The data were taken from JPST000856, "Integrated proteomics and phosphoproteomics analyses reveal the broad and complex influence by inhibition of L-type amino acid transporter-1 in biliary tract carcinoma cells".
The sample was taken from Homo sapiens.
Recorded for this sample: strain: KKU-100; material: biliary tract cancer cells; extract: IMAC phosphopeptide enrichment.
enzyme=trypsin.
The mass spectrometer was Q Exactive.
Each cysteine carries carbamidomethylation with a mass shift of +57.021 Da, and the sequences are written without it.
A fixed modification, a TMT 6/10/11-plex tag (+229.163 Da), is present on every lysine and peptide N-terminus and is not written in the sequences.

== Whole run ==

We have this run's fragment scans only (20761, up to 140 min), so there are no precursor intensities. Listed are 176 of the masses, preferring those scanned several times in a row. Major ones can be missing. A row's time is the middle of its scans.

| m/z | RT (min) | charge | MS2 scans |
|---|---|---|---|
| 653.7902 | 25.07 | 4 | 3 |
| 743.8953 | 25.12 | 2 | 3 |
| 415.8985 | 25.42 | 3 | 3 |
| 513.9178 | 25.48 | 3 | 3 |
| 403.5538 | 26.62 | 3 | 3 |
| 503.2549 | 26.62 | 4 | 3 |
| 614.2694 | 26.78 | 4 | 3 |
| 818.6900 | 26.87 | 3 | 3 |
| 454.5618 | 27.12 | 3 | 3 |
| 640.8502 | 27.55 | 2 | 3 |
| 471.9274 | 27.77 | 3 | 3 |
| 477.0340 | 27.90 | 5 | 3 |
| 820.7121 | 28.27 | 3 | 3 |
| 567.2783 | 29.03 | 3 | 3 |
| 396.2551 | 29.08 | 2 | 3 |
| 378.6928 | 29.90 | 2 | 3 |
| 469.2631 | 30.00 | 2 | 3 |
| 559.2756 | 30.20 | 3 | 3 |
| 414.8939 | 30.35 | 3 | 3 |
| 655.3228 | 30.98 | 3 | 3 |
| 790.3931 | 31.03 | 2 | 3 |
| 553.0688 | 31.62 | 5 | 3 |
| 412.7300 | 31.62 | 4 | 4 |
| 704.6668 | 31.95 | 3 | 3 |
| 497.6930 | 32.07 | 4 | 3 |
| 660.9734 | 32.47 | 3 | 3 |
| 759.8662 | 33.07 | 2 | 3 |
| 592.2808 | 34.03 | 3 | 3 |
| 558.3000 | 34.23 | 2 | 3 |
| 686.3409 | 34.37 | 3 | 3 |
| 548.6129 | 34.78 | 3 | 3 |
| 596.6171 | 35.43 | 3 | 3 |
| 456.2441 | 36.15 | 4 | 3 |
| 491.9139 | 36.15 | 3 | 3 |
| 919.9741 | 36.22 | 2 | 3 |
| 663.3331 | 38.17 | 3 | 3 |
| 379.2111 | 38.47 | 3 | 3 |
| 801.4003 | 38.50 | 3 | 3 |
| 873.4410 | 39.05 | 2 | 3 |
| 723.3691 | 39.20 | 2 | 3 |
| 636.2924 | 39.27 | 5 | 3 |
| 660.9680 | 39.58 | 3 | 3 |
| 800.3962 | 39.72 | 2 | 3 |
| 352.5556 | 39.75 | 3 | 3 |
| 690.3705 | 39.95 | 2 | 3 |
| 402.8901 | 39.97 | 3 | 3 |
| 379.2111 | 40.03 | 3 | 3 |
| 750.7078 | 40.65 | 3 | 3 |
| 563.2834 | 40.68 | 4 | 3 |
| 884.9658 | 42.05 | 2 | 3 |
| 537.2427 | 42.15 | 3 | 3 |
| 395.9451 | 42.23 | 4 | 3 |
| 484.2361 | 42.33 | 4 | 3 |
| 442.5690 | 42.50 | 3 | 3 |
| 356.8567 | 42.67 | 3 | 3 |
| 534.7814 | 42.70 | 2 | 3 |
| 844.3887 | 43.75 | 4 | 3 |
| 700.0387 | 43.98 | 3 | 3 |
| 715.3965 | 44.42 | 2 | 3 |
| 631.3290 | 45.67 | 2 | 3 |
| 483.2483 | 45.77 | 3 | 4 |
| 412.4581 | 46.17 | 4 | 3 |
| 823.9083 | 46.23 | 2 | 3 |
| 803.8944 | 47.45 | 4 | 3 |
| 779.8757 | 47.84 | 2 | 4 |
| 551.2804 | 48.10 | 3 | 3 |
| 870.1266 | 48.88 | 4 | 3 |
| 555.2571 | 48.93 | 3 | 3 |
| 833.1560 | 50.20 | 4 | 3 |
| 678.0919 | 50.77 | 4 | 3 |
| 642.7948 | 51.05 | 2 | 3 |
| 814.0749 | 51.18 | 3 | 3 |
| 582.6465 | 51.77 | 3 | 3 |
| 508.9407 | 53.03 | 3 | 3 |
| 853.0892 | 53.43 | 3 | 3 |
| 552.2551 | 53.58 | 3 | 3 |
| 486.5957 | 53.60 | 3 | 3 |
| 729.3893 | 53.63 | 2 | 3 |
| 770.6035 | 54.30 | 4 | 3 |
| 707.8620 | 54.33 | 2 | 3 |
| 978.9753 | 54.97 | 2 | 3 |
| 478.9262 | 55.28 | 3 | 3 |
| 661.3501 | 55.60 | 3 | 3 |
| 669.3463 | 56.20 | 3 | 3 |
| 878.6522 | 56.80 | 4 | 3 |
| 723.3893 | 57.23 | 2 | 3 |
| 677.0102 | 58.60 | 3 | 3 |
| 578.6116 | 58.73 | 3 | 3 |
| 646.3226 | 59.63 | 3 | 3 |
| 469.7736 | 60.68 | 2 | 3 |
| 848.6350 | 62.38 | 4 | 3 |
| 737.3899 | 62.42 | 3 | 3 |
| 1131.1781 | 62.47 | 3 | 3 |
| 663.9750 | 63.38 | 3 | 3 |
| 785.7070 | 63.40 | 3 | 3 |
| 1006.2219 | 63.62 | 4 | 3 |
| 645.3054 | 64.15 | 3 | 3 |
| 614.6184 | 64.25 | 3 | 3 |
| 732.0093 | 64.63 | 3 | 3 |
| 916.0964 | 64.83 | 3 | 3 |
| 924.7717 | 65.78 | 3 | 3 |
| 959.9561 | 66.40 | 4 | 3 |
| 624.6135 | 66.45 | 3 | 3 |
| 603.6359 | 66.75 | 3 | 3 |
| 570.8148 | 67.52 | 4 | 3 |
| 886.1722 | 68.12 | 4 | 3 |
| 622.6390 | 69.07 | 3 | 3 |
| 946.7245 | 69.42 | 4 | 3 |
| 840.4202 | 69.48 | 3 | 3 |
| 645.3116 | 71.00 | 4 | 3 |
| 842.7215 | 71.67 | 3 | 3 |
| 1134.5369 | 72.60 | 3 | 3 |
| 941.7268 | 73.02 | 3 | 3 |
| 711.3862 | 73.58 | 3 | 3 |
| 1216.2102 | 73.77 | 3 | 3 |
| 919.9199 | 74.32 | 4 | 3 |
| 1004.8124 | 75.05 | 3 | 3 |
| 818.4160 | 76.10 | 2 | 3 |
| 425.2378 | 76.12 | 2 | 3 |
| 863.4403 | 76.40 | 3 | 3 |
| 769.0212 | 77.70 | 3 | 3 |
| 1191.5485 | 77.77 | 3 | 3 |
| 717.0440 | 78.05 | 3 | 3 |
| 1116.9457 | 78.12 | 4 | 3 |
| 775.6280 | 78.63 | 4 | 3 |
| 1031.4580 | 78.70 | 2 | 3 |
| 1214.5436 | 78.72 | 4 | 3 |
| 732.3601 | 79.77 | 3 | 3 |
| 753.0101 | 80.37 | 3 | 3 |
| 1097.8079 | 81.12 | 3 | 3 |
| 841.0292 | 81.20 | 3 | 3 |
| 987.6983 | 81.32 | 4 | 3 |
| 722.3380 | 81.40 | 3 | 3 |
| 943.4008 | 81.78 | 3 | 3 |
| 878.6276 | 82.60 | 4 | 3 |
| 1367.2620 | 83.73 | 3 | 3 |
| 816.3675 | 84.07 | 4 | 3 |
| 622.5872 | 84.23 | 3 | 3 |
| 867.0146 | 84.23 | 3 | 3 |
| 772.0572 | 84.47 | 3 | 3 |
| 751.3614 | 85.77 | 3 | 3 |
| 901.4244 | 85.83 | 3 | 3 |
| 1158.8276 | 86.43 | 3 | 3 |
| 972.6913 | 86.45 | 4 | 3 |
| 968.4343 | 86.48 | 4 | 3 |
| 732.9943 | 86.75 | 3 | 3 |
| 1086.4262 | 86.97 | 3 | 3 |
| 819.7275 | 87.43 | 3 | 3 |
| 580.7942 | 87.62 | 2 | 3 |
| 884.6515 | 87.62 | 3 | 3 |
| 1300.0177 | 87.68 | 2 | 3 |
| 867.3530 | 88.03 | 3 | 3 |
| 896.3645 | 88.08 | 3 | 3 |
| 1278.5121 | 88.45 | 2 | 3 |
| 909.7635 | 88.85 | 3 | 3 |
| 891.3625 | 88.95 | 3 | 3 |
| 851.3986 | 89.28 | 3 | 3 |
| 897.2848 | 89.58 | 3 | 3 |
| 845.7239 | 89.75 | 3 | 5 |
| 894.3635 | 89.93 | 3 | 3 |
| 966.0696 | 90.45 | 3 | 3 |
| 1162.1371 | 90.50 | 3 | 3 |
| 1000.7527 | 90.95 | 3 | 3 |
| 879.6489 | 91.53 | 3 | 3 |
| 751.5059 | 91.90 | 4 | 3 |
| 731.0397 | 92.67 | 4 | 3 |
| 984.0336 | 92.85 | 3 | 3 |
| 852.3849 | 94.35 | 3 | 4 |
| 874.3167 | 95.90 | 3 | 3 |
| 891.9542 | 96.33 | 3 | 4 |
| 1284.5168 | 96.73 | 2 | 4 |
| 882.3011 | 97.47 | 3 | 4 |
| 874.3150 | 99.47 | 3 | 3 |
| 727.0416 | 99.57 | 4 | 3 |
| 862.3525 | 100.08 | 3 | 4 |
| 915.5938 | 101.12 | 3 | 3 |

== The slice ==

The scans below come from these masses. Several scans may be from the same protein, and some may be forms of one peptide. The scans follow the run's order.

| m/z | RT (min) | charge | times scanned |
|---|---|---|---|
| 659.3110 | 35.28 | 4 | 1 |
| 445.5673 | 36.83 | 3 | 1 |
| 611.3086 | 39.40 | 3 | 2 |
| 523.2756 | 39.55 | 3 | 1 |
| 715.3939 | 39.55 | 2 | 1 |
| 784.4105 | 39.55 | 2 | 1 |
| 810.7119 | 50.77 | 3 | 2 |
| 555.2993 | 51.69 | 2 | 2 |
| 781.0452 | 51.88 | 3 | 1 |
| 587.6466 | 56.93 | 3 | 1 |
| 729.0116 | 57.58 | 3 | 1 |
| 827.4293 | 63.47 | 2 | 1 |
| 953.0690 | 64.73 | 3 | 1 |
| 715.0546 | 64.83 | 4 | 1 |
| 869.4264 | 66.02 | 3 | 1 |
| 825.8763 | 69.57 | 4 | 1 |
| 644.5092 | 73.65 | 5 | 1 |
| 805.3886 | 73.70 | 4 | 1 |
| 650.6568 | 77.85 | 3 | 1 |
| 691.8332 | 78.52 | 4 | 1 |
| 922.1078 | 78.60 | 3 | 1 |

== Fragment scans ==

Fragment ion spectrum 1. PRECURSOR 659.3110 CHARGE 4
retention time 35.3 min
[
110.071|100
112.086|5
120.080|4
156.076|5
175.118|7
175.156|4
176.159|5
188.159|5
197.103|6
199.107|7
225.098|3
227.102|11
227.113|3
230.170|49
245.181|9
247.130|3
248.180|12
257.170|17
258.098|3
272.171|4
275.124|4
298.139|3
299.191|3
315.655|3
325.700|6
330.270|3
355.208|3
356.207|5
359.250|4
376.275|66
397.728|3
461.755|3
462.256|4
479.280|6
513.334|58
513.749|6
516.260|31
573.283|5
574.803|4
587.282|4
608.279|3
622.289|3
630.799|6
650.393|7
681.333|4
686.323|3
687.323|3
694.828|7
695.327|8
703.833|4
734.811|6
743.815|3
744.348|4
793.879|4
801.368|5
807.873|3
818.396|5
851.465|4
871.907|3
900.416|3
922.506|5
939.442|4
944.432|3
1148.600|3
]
Peak assignments:
* 110.071 = imm. H
* 112.086 = imm. R-NH3
* 120.080 = imm. F
* 197.103 = internal-SH-CO
* 199.107 = internal-PE-CO
* 225.098 = internal-SH
* 227.102 = internal-PE
* 230.170 = cleaved tag
* 247.130 = internal-HH-CO
* 257.170 = y2^2+
* 275.124 = internal-HH
* 298.139 = internal-PEA
* 325.700 = y3^2+
* 359.250 = y1-NH3
* 376.275 = y1
* 397.728 = y5^2+
* 461.755 = y7^2+
* 462.256 = y7^2+ isotope
* 513.334 = y2
* 513.749 = b11-H3PO4^2+
* 516.260 = b4
* 573.283 = b5
* 574.803 = y9^2+
* 587.282 = b12-H3PO4^2+
* 630.799 = b13-H3PO4^2+
* 650.393 = y3
* 687.323 = b7
* 694.828 = b14-H3PO4^2+
* 695.327 = b14-H3PO4^2+ isotope
* 734.811 = b14-H2O^2+
* 743.815 = b14^2+
* 744.348 = b8
* 801.368 = b9
* 807.873 = b16-H3PO4^2+
* 851.465 = y6
* 871.907 = b18-H3PO4^2+
* 900.416 = b19-H3PO4^2+
* 922.506 = y7
* 1148.600 = y9
Candidate: GGGDGGGGGRS[+79.9663]FSQPEAGGSHHK
Match confidence: 0.98

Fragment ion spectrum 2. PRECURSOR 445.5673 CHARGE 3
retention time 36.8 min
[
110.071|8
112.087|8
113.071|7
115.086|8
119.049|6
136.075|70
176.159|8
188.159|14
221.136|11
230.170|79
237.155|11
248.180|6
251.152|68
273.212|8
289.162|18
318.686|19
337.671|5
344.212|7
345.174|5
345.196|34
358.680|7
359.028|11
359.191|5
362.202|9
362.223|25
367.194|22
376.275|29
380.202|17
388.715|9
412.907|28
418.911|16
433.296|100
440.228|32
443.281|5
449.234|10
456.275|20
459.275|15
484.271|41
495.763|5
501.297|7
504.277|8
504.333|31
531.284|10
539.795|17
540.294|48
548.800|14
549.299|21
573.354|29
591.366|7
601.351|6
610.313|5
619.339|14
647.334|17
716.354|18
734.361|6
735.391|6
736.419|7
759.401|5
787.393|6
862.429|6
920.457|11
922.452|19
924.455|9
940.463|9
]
Peak assignments:
* 112.087 = imm. R-NH3
* 136.075 = imm. Y
* 230.170 = cleaved tag
* 251.152 = b2^2+
* 345.196 = b1
* 367.194 = b4-H3PO4^2+
* 376.275 = y1
* 412.907 = precursor-H3PO4^3+
* 433.296 = y2
* 484.271 = b2-NH3
* 501.297 = b2
* 504.333 = y3
* 573.354 = y4-H3PO4
* 647.334 = b3-NH3
* 736.419 = y5-H3PO4
Candidate: DRYS[+79.9663]AGK
Match confidence: 0.99

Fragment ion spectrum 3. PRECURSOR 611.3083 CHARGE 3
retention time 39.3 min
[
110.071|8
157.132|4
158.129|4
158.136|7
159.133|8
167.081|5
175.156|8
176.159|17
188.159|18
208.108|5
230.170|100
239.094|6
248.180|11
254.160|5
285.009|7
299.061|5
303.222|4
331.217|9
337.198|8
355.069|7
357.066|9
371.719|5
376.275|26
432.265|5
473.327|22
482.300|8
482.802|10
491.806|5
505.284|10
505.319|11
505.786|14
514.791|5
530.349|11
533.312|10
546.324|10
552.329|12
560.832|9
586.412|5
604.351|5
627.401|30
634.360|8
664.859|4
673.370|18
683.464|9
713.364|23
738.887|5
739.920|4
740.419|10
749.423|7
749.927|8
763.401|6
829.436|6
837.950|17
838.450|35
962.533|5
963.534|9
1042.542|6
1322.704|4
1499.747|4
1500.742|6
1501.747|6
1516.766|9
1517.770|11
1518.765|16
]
Peak assignments:
* 230.170 = cleaved tag
* 303.222 = a1
* 331.217 = b1
* 376.275 = y1
* 432.265 = b2
* 473.327 = y2
* 482.300 = y7-H3PO4^2+
* 505.319 = a3
* 530.349 = y3
* 533.312 = b3
* 604.351 = b4
* 627.401 = y4
* 673.370 = b5-H3PO4
Candidate: TTTAS[+79.9663]PRT[+79.9663]PGPK
Match confidence: 0.99

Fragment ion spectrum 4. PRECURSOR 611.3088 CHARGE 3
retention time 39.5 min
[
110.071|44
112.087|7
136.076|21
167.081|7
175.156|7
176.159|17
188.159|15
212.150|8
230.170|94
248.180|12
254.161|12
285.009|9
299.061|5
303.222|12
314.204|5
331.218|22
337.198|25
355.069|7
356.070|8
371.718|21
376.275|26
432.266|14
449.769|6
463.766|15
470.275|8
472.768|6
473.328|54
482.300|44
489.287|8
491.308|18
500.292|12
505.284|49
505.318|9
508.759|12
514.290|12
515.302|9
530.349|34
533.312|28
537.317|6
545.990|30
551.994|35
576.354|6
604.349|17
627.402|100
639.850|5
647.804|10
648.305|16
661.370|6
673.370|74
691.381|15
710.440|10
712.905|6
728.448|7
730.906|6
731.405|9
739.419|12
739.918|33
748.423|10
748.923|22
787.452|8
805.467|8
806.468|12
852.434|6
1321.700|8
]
Same precursor as scan 3 and at about the same time. The peaks in common include that scan's b1, b2, b3, b4, y1, y2, y3 and y4.
Peak assignments:
* 112.087 = imm. R-NH3
* 230.170 = cleaved tag
* 303.222 = a1
* 314.204 = y4^2+
* 331.218 = b1
* 376.275 = y1
* 432.266 = b2
* 463.766 = b7-H3PO4^2+
* 473.328 = y2
* 482.300 = y7-H3PO4^2+
* 505.318 = a3
* 515.302 = b3-H2O
* 530.349 = y3
* 533.312 = b3
* 576.354 = a4
* 604.349 = b4
* 627.402 = y4
* 673.370 = b5-H3PO4
* 710.440 = y5-H3PO4
Candidate: TTTAS[+79.9663]PRT[+79.9663]PGPK
Match confidence: 0.99

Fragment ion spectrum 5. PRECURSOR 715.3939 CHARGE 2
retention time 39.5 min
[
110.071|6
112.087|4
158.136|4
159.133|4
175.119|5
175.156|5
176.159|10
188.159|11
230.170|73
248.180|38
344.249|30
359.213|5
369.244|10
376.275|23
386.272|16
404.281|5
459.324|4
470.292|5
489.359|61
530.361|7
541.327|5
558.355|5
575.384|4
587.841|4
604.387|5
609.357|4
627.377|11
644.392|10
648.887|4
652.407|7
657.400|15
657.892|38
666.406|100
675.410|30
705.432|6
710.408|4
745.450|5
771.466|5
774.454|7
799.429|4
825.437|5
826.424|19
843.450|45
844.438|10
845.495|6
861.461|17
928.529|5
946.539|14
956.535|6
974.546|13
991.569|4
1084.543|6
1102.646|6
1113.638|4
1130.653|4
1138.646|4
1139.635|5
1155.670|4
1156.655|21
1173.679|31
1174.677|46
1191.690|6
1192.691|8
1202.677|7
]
Peak assignments:
* 112.087 = imm. R-NH3
* 230.170 = cleaved tag
* 376.275 = y1
* 386.272 = b1
* 459.324 = a2
* 470.292 = b2-NH3
* 489.359 = y2
* 530.361 = a3
* 541.327 = b3-NH3
* 558.355 = b3
* 604.387 = y3
* 627.377 = b4-H3PO4
* 666.406 = precursor-H3PO4^2+
* 705.432 = y4
* 774.454 = y5-H3PO4
* 843.450 = b6-H3PO4
* 845.495 = y6-H3PO4
* 946.539 = y7-H3PO4
* 956.535 = b7-H3PO4
Candidate: RTAS[+79.9663]TDLK
Match confidence: 0.95

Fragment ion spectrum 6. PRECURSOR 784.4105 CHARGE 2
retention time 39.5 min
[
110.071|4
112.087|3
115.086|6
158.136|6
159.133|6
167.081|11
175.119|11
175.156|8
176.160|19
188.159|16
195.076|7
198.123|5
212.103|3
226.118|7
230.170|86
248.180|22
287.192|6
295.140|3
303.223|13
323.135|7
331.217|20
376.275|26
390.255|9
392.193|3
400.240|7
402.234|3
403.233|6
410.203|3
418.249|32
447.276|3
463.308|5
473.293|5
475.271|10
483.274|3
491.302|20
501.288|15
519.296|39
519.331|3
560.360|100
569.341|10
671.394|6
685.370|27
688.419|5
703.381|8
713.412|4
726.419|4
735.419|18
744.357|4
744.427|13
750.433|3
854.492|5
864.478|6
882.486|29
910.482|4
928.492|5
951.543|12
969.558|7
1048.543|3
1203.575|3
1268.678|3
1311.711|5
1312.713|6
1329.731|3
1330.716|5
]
Peak assignments:
* 198.123 = internal-PQ-CO
* 226.118 = internal-PQ
* 230.170 = cleaved tag
* 303.223 = a1
* 331.217 = b1
* 376.275 = y1
* 390.255 = a2
* 400.240 = b2-H2O
* 410.203 = internal-PQPS
* 418.249 = b2
* 463.308 = y2
* 491.302 = a3
* 501.288 = b3-H2O
* 519.296 = b3
* 560.360 = y3
* 671.394 = y4-NH3
* 685.370 = b5-H3PO4
* 688.419 = y4
* 735.419 = precursor-H3PO4^2+
* 854.492 = y6-H3PO4
* 910.482 = b7-H3PO4
* 951.543 = y7-H3PO4
Candidate: TSTPS[+79.9663]PQPSK
Match confidence: 0.95

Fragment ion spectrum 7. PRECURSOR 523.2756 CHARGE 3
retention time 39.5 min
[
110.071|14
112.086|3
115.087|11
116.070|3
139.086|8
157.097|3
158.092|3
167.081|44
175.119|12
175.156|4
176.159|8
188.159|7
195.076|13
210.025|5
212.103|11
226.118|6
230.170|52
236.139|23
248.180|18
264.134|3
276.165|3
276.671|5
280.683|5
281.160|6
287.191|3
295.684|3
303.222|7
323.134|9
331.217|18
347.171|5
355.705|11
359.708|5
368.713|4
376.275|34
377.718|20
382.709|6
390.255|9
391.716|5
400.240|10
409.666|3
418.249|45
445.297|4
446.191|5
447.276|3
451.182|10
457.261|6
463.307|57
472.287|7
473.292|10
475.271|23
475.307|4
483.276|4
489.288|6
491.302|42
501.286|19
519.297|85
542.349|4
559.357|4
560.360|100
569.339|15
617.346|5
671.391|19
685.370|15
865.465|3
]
The same neutral mass as scan 6, in a different charge state and at about the same time. Recurring here: scan 6's b1, b2, b3, y1, y2 and y3.
Peak assignments:
* 226.118 = internal-PQ
* 230.170 = cleaved tag
* 280.683 = y3^2+
* 303.222 = a1
* 331.217 = b1
* 376.275 = y1
* 390.255 = a2
* 400.240 = b2-H2O
* 418.249 = b2
* 445.297 = y2-H2O
* 463.307 = y2
* 491.302 = a3
* 501.286 = b3-H2O
* 519.297 = b3
* 542.349 = y3-H2O
* 560.360 = y3
* 671.391 = y4-NH3
* 685.370 = b5-H3PO4
Candidate: TSTPS[+79.9663]PQPSK
Match confidence: 0.98

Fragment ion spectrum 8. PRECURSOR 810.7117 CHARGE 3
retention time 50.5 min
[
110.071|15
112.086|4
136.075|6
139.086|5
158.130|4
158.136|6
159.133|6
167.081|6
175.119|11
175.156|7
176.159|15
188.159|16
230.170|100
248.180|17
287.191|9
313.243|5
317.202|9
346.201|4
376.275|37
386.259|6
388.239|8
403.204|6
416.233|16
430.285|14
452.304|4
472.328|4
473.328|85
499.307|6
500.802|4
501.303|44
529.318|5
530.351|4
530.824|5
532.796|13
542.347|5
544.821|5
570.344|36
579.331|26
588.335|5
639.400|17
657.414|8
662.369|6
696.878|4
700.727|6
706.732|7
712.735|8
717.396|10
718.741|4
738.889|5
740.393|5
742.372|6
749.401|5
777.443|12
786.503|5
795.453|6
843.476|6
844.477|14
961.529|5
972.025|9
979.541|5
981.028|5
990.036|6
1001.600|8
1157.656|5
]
Peak assignments:
* 230.170 = cleaved tag
* 287.191 = b1
* 376.275 = y1
* 388.239 = a2
* 416.233 = b2
* 473.328 = y2
* 501.303 = b5^2+
* 529.318 = b3
* 542.347 = y3-H3PO4
* 544.821 = b6^2+
* 579.331 = b7-H3PO4^2+
* 639.400 = y4-H3PO4
* 1001.600 = b5
* 1157.656 = b7-H3PO4
Candidate: GEIKDSS[+79.9663]PSSS[+79.9663]PS[+79.9663]PK
Match confidence: 0.40
Close rivals: GEIKDSS[+79.9663]PSS[+79.9663]S[+79.9663]PSPK, 0.15; GEIKDSS[+79.9663]PSS[+79.9663]SPS[+79.9663]PK, 0.15; GEIKDSS[+79.9663]PS[+79.9663]SSPS[+79.9663]PK, 0.10
Too few site-determining ions to place the modification firmly.

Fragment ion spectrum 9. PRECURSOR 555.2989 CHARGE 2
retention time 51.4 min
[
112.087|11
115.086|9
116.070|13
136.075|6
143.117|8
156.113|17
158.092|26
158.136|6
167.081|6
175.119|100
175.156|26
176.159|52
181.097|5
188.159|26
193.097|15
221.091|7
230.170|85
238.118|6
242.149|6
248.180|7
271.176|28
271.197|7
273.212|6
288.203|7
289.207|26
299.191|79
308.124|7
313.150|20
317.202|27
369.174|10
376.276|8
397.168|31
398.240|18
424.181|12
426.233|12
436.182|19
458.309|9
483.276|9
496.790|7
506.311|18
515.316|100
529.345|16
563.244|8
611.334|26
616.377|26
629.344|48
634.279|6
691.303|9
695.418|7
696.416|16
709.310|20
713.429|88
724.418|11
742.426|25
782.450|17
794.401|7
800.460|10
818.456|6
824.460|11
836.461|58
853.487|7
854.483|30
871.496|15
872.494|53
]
Peak assignments:
* 112.087 = imm. R-NH3
* 158.092 = y1-NH3
* 175.119 = y1
* 230.170 = cleaved tag
* 242.149 = internal-AGI
* 271.176 = y2-NH3
* 288.203 = y2
* 313.150 = internal-PSAG
* 369.174 = a1
* 397.168 = b1
* 426.233 = internal-PSAGI
* 458.309 = y4
* 483.276 = b3-H3PO4
* 506.311 = precursor-H3PO4^2+
* 529.345 = y5
* 563.244 = b3-H2O
* 611.334 = b5-H3PO4
* 616.377 = y6
* 634.279 = b4-H2O
* 691.303 = b5-H2O
* 695.418 = y7-H2O
* 709.310 = b5
* 713.429 = y7
* 724.418 = b6-H3PO4
Candidate: S[+79.9663]PSAGILR
Match confidence: 0.99

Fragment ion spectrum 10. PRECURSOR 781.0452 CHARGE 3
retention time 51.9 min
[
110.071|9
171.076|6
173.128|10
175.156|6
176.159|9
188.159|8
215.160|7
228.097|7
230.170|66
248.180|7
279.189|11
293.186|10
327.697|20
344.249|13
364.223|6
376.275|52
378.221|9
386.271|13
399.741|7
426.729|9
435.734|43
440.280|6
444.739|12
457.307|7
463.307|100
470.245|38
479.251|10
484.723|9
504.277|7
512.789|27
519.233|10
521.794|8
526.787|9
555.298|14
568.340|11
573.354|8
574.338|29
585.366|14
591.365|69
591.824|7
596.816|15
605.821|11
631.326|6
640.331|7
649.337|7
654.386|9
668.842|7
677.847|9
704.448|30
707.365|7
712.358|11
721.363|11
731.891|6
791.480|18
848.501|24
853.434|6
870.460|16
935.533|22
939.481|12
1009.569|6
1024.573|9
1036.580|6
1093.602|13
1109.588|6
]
Peak assignments:
* 230.170 = cleaved tag
* 293.186 = b3^2+
* 327.697 = b4-H3PO4^2+
* 376.275 = y1
* 378.221 = b5-H3PO4^2+
* 386.271 = b1
* 435.734 = b6-H3PO4^2+
* 440.280 = b2-NH3
* 457.307 = b2
* 463.307 = y2
* 484.723 = b6^2+
* 519.233 = b7-H3PO4^2+
* 568.340 = b3-NH3
* 573.354 = y3-H2O
* 574.338 = y3-NH3
* 585.366 = b3
* 591.365 = y3
* 654.386 = b4-H3PO4
* 704.448 = y4
* 791.480 = y5
* 848.501 = y6
* 870.460 = b6-H3PO4
* 935.533 = y7
* 1036.580 = y8
* 1093.602 = y9
Candidate: RAQS[+79.9663]TDS[+79.9663]LGTSGSLQSK
Match confidence: 0.95

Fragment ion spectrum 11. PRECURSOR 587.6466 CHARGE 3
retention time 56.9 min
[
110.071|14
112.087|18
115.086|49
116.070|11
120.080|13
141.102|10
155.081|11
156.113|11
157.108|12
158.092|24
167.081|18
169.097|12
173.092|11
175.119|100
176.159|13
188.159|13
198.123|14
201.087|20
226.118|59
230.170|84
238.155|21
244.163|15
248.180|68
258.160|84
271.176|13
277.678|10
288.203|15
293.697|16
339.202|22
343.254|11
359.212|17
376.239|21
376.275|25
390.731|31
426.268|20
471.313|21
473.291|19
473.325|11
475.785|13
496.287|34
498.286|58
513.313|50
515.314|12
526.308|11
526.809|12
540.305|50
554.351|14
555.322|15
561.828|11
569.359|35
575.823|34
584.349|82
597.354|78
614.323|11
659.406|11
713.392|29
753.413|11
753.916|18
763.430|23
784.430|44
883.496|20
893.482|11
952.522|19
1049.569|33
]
Peak assignments:
* 112.087 = imm. R-NH3
* 141.102 = internal-AP-CO
* 157.108 = y1-H2O
* 158.092 = y1-NH3
* 169.097 = internal-AP
* 173.092 = internal-AE-CO
* 175.119 = y1
* 198.123 = internal-PQ-CO
* 201.087 = internal-AE
* 226.118 = internal-PQ
* 230.170 = cleaved tag
* 258.160 = b2^2+
* 271.176 = y2-NH3
* 288.203 = y2
* 339.202 = internal-PQL
* 359.212 = b1
* 390.731 = b5-H3PO4^2+
* 475.785 = b7-H3PO4^2+
* 496.287 = y4-NH3
* 498.286 = b2-NH3
* 513.313 = y4
* 515.314 = b2
* 540.305 = b8-H3PO4^2+
* 575.823 = b9-H3PO4^2+
* 584.349 = y5
* 597.354 = b3-NH3
* 713.392 = y6
* 784.430 = y7
* 883.496 = y8
* 952.522 = y9-H3PO4
* 1049.569 = y10-H3PO4
Candidate: ERVPS[+79.9663]VAEAPQLR
Match confidence: 0.99

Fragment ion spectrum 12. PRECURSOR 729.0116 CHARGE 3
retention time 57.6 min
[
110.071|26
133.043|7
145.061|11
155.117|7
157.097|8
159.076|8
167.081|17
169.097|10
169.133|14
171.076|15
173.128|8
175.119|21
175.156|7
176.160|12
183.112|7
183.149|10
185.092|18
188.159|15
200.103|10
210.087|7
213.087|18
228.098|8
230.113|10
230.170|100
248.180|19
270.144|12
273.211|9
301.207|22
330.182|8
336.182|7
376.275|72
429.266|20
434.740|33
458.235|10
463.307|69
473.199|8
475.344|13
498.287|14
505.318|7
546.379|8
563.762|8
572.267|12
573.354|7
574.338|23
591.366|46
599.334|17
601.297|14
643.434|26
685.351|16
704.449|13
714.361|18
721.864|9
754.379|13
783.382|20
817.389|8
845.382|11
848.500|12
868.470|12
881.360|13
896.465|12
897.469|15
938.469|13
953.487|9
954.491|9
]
Against scan 10, the neutral mass is about 156.10 Da lighter. Recurring here: scan 10's y1, y2, y3, y4 and y6. Moved by the same mass: that scan's b2 to 301.207 (b1 here), b3 to 429.266 (b2 here).
Peak assignments:
* 230.170 = cleaved tag
* 273.211 = a1
* 301.207 = b1
* 376.275 = y1
* 429.266 = b2
* 463.307 = y2
* 498.287 = b3-H3PO4
* 573.354 = y3-H2O
* 574.338 = y3-NH3
* 591.366 = y3
* 599.334 = b4-H3PO4
* 704.449 = y4
* 714.361 = b5-H3PO4
* 848.500 = y6
* 881.360 = b6-H3PO4
Candidate: AQS[+79.9663]TDS[+79.9663]LGTSGSLQSK
Match confidence: 0.65
Close rivals: AQST[+79.9663]DS[+79.9663]LGTSGSLQSK, 0.15; AQS[+79.9663]TDSLGT[+79.9663]SGSLQSK, 0.05; AQS[+79.9663]TDSLGTS[+79.9663]GSLQSK, 0.05
Too few site-determining ions to place the modification firmly.

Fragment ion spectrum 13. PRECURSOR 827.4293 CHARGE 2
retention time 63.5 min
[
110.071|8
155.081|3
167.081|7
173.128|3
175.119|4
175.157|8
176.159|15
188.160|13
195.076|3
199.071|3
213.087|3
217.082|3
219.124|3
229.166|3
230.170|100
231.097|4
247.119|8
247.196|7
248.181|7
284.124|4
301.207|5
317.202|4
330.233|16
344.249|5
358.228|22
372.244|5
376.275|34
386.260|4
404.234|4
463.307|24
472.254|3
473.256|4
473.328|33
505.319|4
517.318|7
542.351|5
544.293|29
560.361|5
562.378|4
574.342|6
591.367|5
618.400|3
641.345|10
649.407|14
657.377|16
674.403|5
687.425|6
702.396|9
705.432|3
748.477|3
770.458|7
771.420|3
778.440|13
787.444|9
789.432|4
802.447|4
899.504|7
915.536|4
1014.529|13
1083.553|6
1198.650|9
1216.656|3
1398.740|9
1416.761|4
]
Peak assignments:
* 230.170 = cleaved tag
* 284.124 = internal-PAD
* 330.233 = a1
* 358.228 = b1
* 376.275 = y1
* 505.319 = y2
* 618.400 = y3
* 641.345 = b4
* 687.425 = y4-H3PO4
* 778.440 = precursor-H3PO4^2+
* 802.447 = y5-H3PO4
* 915.536 = y6-H3PO4
* 1198.650 = y9-H3PO4
Candidate: QPADLDS[+79.9663]LEK
Match confidence: 0.99

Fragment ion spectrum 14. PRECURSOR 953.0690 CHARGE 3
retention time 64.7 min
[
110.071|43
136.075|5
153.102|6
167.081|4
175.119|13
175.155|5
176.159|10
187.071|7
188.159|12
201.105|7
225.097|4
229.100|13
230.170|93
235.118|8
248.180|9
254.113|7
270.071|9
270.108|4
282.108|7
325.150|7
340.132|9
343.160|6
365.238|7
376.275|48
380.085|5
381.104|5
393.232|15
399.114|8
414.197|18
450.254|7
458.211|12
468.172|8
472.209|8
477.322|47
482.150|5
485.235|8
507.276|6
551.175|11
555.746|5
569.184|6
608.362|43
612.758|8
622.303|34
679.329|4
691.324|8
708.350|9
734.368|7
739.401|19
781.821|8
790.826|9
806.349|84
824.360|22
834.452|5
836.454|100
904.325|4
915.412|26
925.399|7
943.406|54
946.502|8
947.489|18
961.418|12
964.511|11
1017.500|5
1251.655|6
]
Peak assignments:
* 110.071 = imm. H
* 136.075 = imm. Y
* 187.071 = internal-GE
* 201.105 = internal-PM-CO
* 229.100 = internal-PM
* 230.170 = cleaved tag
* 235.118 = internal-HP
* 365.238 = a1
* 376.275 = y1
* 380.085 = internal-PS[+79.9663]D
* 393.232 = b1
* 450.254 = b2
* 472.209 = b7-H3PO4^2+
* 477.322 = y2
* 507.276 = b3
* 608.362 = y3
* 622.303 = b4
* 691.324 = b5-H3PO4
* 739.401 = y4
* 806.349 = b6-H3PO4
* 836.454 = y5
* 904.325 = b6
* 943.406 = b7-H3PO4
* 946.502 = y6-H2O
* 947.489 = y6-NH3
* 964.511 = y6
* 1251.655 = y9
Candidate: YGGDS[+79.9663]DHPS[+79.9663]DGETSVQPMMTK
Match confidence: 0.80
Close rivals: YGGDS[+79.9663]DHPSDGET[+79.9663]SVQPMMTK, 0.05
Too few site-determining ions to place the modification firmly.

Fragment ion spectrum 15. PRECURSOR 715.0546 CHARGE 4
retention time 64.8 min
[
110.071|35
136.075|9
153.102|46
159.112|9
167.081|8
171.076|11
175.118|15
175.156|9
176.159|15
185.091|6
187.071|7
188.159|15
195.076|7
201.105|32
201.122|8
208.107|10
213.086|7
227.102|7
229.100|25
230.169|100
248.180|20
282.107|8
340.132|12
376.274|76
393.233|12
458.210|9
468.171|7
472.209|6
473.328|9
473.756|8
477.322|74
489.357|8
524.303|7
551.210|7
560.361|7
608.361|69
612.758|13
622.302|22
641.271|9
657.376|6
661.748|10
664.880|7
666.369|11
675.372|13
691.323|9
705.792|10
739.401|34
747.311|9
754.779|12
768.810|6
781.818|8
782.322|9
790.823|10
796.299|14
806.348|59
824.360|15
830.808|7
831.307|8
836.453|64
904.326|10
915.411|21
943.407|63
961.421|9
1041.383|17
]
Peak assignments:
* 110.071 = imm. H
* 136.075 = imm. Y
* 187.071 = internal-GE
* 201.105 = internal-PM-CO
* 229.100 = internal-PM
* 230.169 = cleaved tag
* 376.274 = y1
* 393.233 = b1
* 472.209 = b7-H3PO4^2+
* 473.756 = y6-H2O^2+
* 477.322 = y2
* 608.361 = y3
* 622.302 = b4
* 661.748 = b10-H3PO4^2+
* 691.323 = b5-H3PO4
* 739.401 = y4
* 754.779 = b12-H3PO4^2+
* 806.348 = b6-H3PO4
* 836.453 = y5
* 904.326 = b6
* 943.407 = b7-H3PO4
* 1041.383 = b7
Candidate: YGGDS[+79.9663]DHPS[+79.9663]DGETSVQPMMTK
Match confidence: 0.95

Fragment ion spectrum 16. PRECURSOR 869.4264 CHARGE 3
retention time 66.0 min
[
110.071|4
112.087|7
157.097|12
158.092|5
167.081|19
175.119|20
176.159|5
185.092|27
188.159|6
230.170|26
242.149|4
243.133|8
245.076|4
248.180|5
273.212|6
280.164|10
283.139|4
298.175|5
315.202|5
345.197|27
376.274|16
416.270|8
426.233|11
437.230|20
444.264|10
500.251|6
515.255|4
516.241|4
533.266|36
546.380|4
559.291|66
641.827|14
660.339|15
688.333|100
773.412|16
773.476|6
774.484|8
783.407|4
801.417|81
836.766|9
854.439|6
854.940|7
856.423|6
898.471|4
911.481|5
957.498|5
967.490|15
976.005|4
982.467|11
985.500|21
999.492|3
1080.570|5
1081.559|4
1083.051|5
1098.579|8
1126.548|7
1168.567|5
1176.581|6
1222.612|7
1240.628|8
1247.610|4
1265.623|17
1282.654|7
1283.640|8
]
Peak assignments:
* 112.087 = imm. R-NH3
* 157.097 = internal-VG
* 158.092 = y1-NH3
* 167.081 = internal-PS-H2O
* 175.119 = y1
* 185.092 = internal-PS
* 230.170 = cleaved tag
* 242.149 = internal-LQ
* 243.133 = internal-EL
* 245.076 = internal-DE
* 280.164 = internal-LPS-H2O
* 298.175 = internal-LPS
* 345.197 = b1
* 416.270 = a2
* 426.233 = internal-PSLQ
* 437.230 = y8^2+
* 444.264 = b2
* 500.251 = y10-H3PO4^2+
* 515.255 = y5-H2O
* 516.241 = y5-NH3
* 533.266 = y5
* 559.291 = b3
* 641.827 = y13-H3PO4^2+
* 660.339 = a4
* 688.333 = b4
* 783.407 = b5-H2O
* 801.417 = b5
* 836.766 = precursor-H3PO4^3+
* 854.439 = y17-H3PO4^2+
* 854.940 = y17-H3PO4^2+ isotope
* 856.423 = y8-NH3
* 898.471 = b6
* 967.490 = b7-H2O
* 985.500 = b7
* 999.492 = y10-H3PO4
* 1080.570 = b8-H2O
* 1098.579 = b8
* 1282.654 = y13-H3PO4
Candidate: DVDELPSLQPSVGS[+79.9663]PSRPSSSR
Match confidence: 0.98

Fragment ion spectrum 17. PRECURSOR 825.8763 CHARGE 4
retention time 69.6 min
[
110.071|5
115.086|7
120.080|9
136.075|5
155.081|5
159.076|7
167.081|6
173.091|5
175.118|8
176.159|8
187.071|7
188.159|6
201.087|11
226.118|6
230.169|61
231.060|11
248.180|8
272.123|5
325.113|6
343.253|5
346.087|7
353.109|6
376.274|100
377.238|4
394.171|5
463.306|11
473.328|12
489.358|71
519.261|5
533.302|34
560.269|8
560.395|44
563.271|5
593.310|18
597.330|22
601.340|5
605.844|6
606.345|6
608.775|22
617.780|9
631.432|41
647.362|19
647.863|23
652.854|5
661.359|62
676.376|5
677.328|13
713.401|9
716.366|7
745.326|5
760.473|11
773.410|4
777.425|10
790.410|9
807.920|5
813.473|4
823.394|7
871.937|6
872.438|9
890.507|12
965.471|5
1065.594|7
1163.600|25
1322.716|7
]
Peak assignments:
* 120.080 = imm. F
* 159.076 = internal-EG-CO
* 173.091 = internal-AE-CO
* 187.071 = internal-EG
* 201.087 = internal-AE
* 226.118 = internal-QP
* 230.169 = cleaved tag
* 231.060 = internal-DD
* 272.123 = internal-AEA
* 346.087 = internal-DDD
* 376.274 = y1
* 377.238 = b1
* 489.358 = y2
* 533.302 = b5^2+
* 560.395 = y3
* 593.310 = b3
* 597.330 = b6^2+
* 631.432 = y4
* 661.359 = b7^2+
* 760.473 = y5
* 1065.594 = b5
Candidate: FTDKDQQPS[+79.9663]GS[+79.9663]EGEDDDAEAALK
Match confidence: 0.90

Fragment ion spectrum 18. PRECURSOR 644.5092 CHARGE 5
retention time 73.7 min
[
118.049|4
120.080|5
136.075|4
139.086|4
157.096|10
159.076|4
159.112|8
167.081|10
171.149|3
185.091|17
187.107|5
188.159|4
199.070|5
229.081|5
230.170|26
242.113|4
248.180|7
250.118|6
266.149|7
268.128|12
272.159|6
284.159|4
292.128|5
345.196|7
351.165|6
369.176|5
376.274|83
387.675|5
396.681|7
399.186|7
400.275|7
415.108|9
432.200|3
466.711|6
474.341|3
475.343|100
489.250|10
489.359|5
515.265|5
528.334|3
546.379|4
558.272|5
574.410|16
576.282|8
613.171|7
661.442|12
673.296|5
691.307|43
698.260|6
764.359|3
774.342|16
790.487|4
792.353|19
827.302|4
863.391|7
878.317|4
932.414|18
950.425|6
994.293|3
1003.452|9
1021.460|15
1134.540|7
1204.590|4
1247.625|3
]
Peak assignments:
* 157.096 = internal-PS-CO
* 159.076 = internal-AS
* 159.112 = internal-SV-CO
* 167.081 = internal-PS-H2O
* 185.091 = internal-PS
* 187.107 = internal-SV
* 230.170 = cleaved tag
* 266.149 = internal-PSV-H2O
* 272.159 = internal-SAI
* 284.159 = internal-PSV
* 345.196 = b1
* 376.274 = y1
* 399.186 = internal-PSVD
* 475.343 = y2
* 489.250 = b3
* 558.272 = b4-H2O
* 574.410 = y3
* 576.282 = b4
* 661.442 = y4
* 673.296 = b5-H2O
* 691.307 = b5
* 764.359 = a6
* 774.342 = b6-H2O
* 790.487 = y5
* 792.353 = b6
* 863.391 = b7
* 932.414 = b8-H2O
* 950.425 = b8
* 1003.452 = b9-H2O
* 1021.460 = b9
* 1134.540 = b10
* 1204.590 = y9-H2O
* 1247.625 = b11
Candidate: DSGSDTASAIIPSTT[+79.9663]PSVDSDDESVVK
Match confidence: 0.40
Close rivals: DSGSDTASAIIPSTTPSVDS[+79.9663]DDESVVK, 0.20; DSGSDTASAIIPS[+79.9663]TTPSVDSDDESVVK, 0.15; DSGSDTASAIIPSTTPS[+79.9663]VDSDDESVVK, 0.10
Too few site-determining ions to place the modification firmly.

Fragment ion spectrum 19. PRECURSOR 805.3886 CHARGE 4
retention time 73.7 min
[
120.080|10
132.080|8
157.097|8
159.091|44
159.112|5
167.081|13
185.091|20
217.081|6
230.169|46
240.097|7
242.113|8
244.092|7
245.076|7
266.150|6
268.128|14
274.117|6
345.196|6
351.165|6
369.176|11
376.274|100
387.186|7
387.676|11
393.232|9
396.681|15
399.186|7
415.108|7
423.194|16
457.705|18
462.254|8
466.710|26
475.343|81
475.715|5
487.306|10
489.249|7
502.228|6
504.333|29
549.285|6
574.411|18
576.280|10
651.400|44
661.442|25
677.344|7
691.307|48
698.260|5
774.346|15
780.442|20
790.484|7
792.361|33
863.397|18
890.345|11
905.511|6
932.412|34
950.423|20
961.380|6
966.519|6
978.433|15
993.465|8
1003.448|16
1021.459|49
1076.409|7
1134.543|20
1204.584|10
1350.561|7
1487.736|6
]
Peak assignments:
* 157.097 = internal-PS-CO
* 167.081 = internal-PS-H2O
* 185.091 = internal-PS
* 217.081 = internal-DT
* 230.169 = cleaved tag
* 245.076 = internal-DE
* 345.196 = b1
* 376.274 = y1
* 399.186 = internal-PSVD
* 475.343 = y2
* 489.249 = b3
* 574.411 = y3
* 576.280 = b4
* 661.442 = y4
* 691.307 = b5
* 774.346 = b6-H2O
* 790.484 = y5
* 792.361 = b6
* 863.397 = b7
* 905.511 = y6
* 932.412 = b8-H2O
* 950.423 = b8
* 993.465 = a9
* 1003.448 = b9-H2O
* 1021.459 = b9
* 1134.543 = b10
* 1204.584 = y9-H2O
* 1487.736 = y12-H2O
Candidate: DSGSDTASAIIPSTT[+79.9663]PSVDSDDESVVK
Match confidence: 0.35
Close rivals: DSGSDTASAIIPSTTPSVDS[+79.9663]DDESVVK, 0.30; DSGSDTASAIIPSTTPS[+79.9663]VDSDDESVVK, 0.15; DSGSDTASAIIPS[+79.9663]TTPSVDSDDESVVK, 0.10
Too few site-determining ions to place the modification firmly.

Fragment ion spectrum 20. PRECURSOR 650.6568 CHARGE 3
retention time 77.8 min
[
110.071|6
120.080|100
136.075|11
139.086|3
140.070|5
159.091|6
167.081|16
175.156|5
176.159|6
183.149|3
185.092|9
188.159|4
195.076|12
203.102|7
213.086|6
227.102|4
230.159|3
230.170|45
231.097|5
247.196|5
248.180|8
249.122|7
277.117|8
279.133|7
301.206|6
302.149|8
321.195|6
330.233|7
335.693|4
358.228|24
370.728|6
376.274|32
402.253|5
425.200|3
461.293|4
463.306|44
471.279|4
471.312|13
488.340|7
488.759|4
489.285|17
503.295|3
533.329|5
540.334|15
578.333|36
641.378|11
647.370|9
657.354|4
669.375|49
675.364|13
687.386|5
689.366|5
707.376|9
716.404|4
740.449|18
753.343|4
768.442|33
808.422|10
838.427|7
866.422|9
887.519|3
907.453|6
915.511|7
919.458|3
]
Peak assignments:
* 120.080 = imm. F
* 203.102 = internal-ET-CO
* 213.086 = internal-ET-H2O
* 230.170 = cleaved tag
* 231.097 = internal-ET
* 249.122 = internal-FE-CO
* 277.117 = internal-FE
* 330.233 = a1
* 358.228 = b1
* 376.274 = y1
* 463.306 = y2
* 471.312 = b2
* 540.334 = b3-H3PO4
* 578.333 = y3
* 669.375 = b4-H3PO4
* 689.366 = y4-H2O
* 707.376 = y4
* 768.442 = b5-H3PO4
* 808.422 = y5
* 838.427 = a5
* 866.422 = b5
* 915.511 = b6-H3PO4
* 919.458 = y6-H2O
Candidate: QLS[+79.9663]EVFETEDSK
Match confidence: 0.99

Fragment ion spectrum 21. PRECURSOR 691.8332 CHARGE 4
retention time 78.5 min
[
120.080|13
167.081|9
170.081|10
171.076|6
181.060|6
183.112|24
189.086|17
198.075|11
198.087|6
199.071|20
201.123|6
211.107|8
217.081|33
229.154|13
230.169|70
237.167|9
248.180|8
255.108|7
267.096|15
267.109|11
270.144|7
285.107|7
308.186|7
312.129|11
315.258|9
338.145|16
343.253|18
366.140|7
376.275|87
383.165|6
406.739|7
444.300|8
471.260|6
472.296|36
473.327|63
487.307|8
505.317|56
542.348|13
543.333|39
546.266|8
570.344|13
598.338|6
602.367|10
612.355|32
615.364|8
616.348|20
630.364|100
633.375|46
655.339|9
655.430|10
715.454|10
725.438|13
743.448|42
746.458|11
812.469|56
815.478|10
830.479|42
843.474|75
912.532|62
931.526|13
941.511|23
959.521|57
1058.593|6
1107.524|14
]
Peak assignments:
* 183.112 = internal-SL-H2O
* 189.086 = internal-SE-CO
* 199.071 = internal-SE-H2O
* 201.123 = internal-SL
* 217.081 = internal-SE
* 230.169 = cleaved tag
* 308.186 = y3-H2O^2+
* 315.258 = a1
* 343.253 = b1
* 376.275 = y1
* 444.300 = a2
* 472.296 = b2
* 487.307 = y2-H2O
* 505.317 = y2
* 543.333 = b3
* 602.367 = a4
* 612.355 = b4-H2O
* 615.364 = y3-H2O
* 616.348 = y3-NH3
* 630.364 = b4
* 633.375 = y3
* 715.454 = a5
* 725.438 = b5-H2O
* 743.448 = b5
* 746.458 = y4
* 812.469 = b6-H2O
* 815.478 = y5-H3PO4
* 830.479 = b6
* 912.532 = y6-H3PO4
* 931.526 = a7
* 941.511 = b7-H2O
* 959.521 = b7
* 1058.593 = b8
* 1107.524 = y7-NH3
Candidate: IEASLSEVS[+79.9663]EAGASNPS[+79.9663]LQEK
Match confidence: 0.55
Close rivals: IEASLSEVSEAGAS[+79.9663]NPS[+79.9663]LQEK, 0.45
Too few site-determining ions to place the modification firmly.

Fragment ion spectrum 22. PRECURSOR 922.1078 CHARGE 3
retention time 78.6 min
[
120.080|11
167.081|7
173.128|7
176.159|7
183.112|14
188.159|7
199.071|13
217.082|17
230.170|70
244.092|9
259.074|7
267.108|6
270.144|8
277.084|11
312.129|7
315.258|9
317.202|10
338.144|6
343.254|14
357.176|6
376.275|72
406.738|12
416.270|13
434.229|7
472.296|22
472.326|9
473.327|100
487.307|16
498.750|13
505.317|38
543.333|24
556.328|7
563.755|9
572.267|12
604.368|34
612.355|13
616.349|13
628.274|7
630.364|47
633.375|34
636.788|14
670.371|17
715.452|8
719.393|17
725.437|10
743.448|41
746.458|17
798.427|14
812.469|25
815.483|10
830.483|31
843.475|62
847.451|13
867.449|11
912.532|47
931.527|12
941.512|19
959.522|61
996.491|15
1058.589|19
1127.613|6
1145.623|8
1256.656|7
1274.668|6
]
Peak assignments:
* 199.071 = internal-SE-H2O
* 217.082 = internal-SE
* 230.170 = cleaved tag
* 315.258 = a1
* 343.254 = b1
* 376.275 = y1
* 472.296 = b2
* 487.307 = y2-H2O
* 505.317 = y2
* 543.333 = b3
* 612.355 = b4-H2O
* 616.349 = y3-NH3
* 630.364 = b4
* 633.375 = y3
* 715.452 = a5
* 725.437 = b5-H2O
* 743.448 = b5
* 746.458 = y4
* 812.469 = b6-H2O
* 815.483 = y5-H3PO4
* 830.483 = b6
* 912.532 = y6-H3PO4
* 931.527 = a7
* 941.512 = b7-H2O
* 959.522 = b7
* 1058.589 = b8
* 1127.613 = b9-H2O
* 1145.623 = b9
* 1256.656 = b10-H2O
* 1274.668 = b10
Candidate: IEASLSEVSEAGAS[+79.9663]NPS[+79.9663]LQEK
Match confidence: 0.98

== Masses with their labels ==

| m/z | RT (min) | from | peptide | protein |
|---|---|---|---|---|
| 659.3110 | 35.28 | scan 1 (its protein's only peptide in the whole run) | GGGDGGGGGRS[+79.9663]FSQPEAGGSHHK | HNRNPLL (rests on one peptide) |
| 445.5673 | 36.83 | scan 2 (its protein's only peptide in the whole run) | DRYS[+79.9663]AGK | DDX5 (rests on one peptide) |
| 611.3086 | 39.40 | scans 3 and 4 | TTTAS[+79.9663]PRT[+79.9663]PGPK | MACF1 |
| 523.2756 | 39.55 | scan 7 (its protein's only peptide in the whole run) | TSTPS[+79.9663]PQPSK | SMC5 (rests on one peptide) |
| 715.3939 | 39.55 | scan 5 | RTAS[+79.9663]TDLK | RAB11FIP1 |
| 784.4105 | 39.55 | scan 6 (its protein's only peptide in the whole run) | TSTPS[+79.9663]PQPSK | SMC5 (rests on one peptide) |
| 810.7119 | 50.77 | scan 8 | GEIKDSS[+79.9663]PSSS[+79.9663]PS[+79.9663]PK (only a guess) | RAB11FIP1, if the peptide is right |
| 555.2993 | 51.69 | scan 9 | S[+79.9663]PSAGILR | CDCA3 |
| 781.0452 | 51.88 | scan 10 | RAQS[+79.9663]TDS[+79.9663]LGTSGSLQSK | RABEP1 |
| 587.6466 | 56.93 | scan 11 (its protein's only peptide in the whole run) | ERVPS[+79.9663]VAEAPQLR | KANK2 (rests on one peptide) |
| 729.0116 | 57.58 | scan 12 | AQS[+79.9663]TDS[+79.9663]LGTSGSLQSK (site uncertain) | RABEP1 |
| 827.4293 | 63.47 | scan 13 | QPADLDS[+79.9663]LEK | MACF1 |
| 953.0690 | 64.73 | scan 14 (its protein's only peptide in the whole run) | YGGDS[+79.9663]DHPS[+79.9663]DGETSVQPMMTK (site uncertain) | DGCR8 (rests on one peptide) |
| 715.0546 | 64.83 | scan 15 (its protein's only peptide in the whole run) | YGGDS[+79.9663]DHPS[+79.9663]DGETSVQPMMTK | DGCR8 (rests on one peptide) |
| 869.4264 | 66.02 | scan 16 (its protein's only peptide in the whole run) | DVDELPSLQPSVGS[+79.9663]PSRPSSSR | STRN (rests on one peptide) |
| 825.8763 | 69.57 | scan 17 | FTDKDQQPS[+79.9663]GS[+79.9663]EGEDDDAEAALK | THUMPD1 |
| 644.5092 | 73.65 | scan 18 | DSGSDTASAIIPSTT[+79.9663]PSVDSDDESVVK (site uncertain) | RAB11FIP1 |
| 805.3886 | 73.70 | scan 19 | DSGSDTASAIIPSTT[+79.9663]PSVDSDDESVVK (site uncertain) | RAB11FIP1 |
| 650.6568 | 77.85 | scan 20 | QLS[+79.9663]EVFETEDSK | CDCA3 |
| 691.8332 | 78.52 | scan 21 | IEASLSEVS[+79.9663]EAGASNPS[+79.9663]LQEK (site uncertain) | MACF1 |
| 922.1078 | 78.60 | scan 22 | IEASLSEVSEAGAS[+79.9663]NPS[+79.9663]LQEK | MACF1 |

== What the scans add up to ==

- Scans 3, 4, 13, 21 and 22: 3 peptides of Microtubule-actin cross-linking factor 1, isoforms 6/7 (MACF1, O94854). These scans cover residues 148-168, 588-597 and 3503-3514 of its 3515 residues.
- Scans 5, 18 and 19: 2 peptides of Rab11 family-interacting protein 1 (RAB11FIP1, Q6WKZ4). These scans cover residues 183-209 and 277-284 of its 1283 residues. Scan 8 may belong here too.
- Scans 9 and 20: 2 peptides of Cell division cycle-associated protein 3 (CDCA3, Q99618). These scans cover residues 29-36 and 92-103 of its 268 residues.
- Scans 10 and 12: 2 peptides of Rab GTPase-binding effector protein 1 (RABEP1, Q15276). These scans cover residues 404-420 of its 862 residues.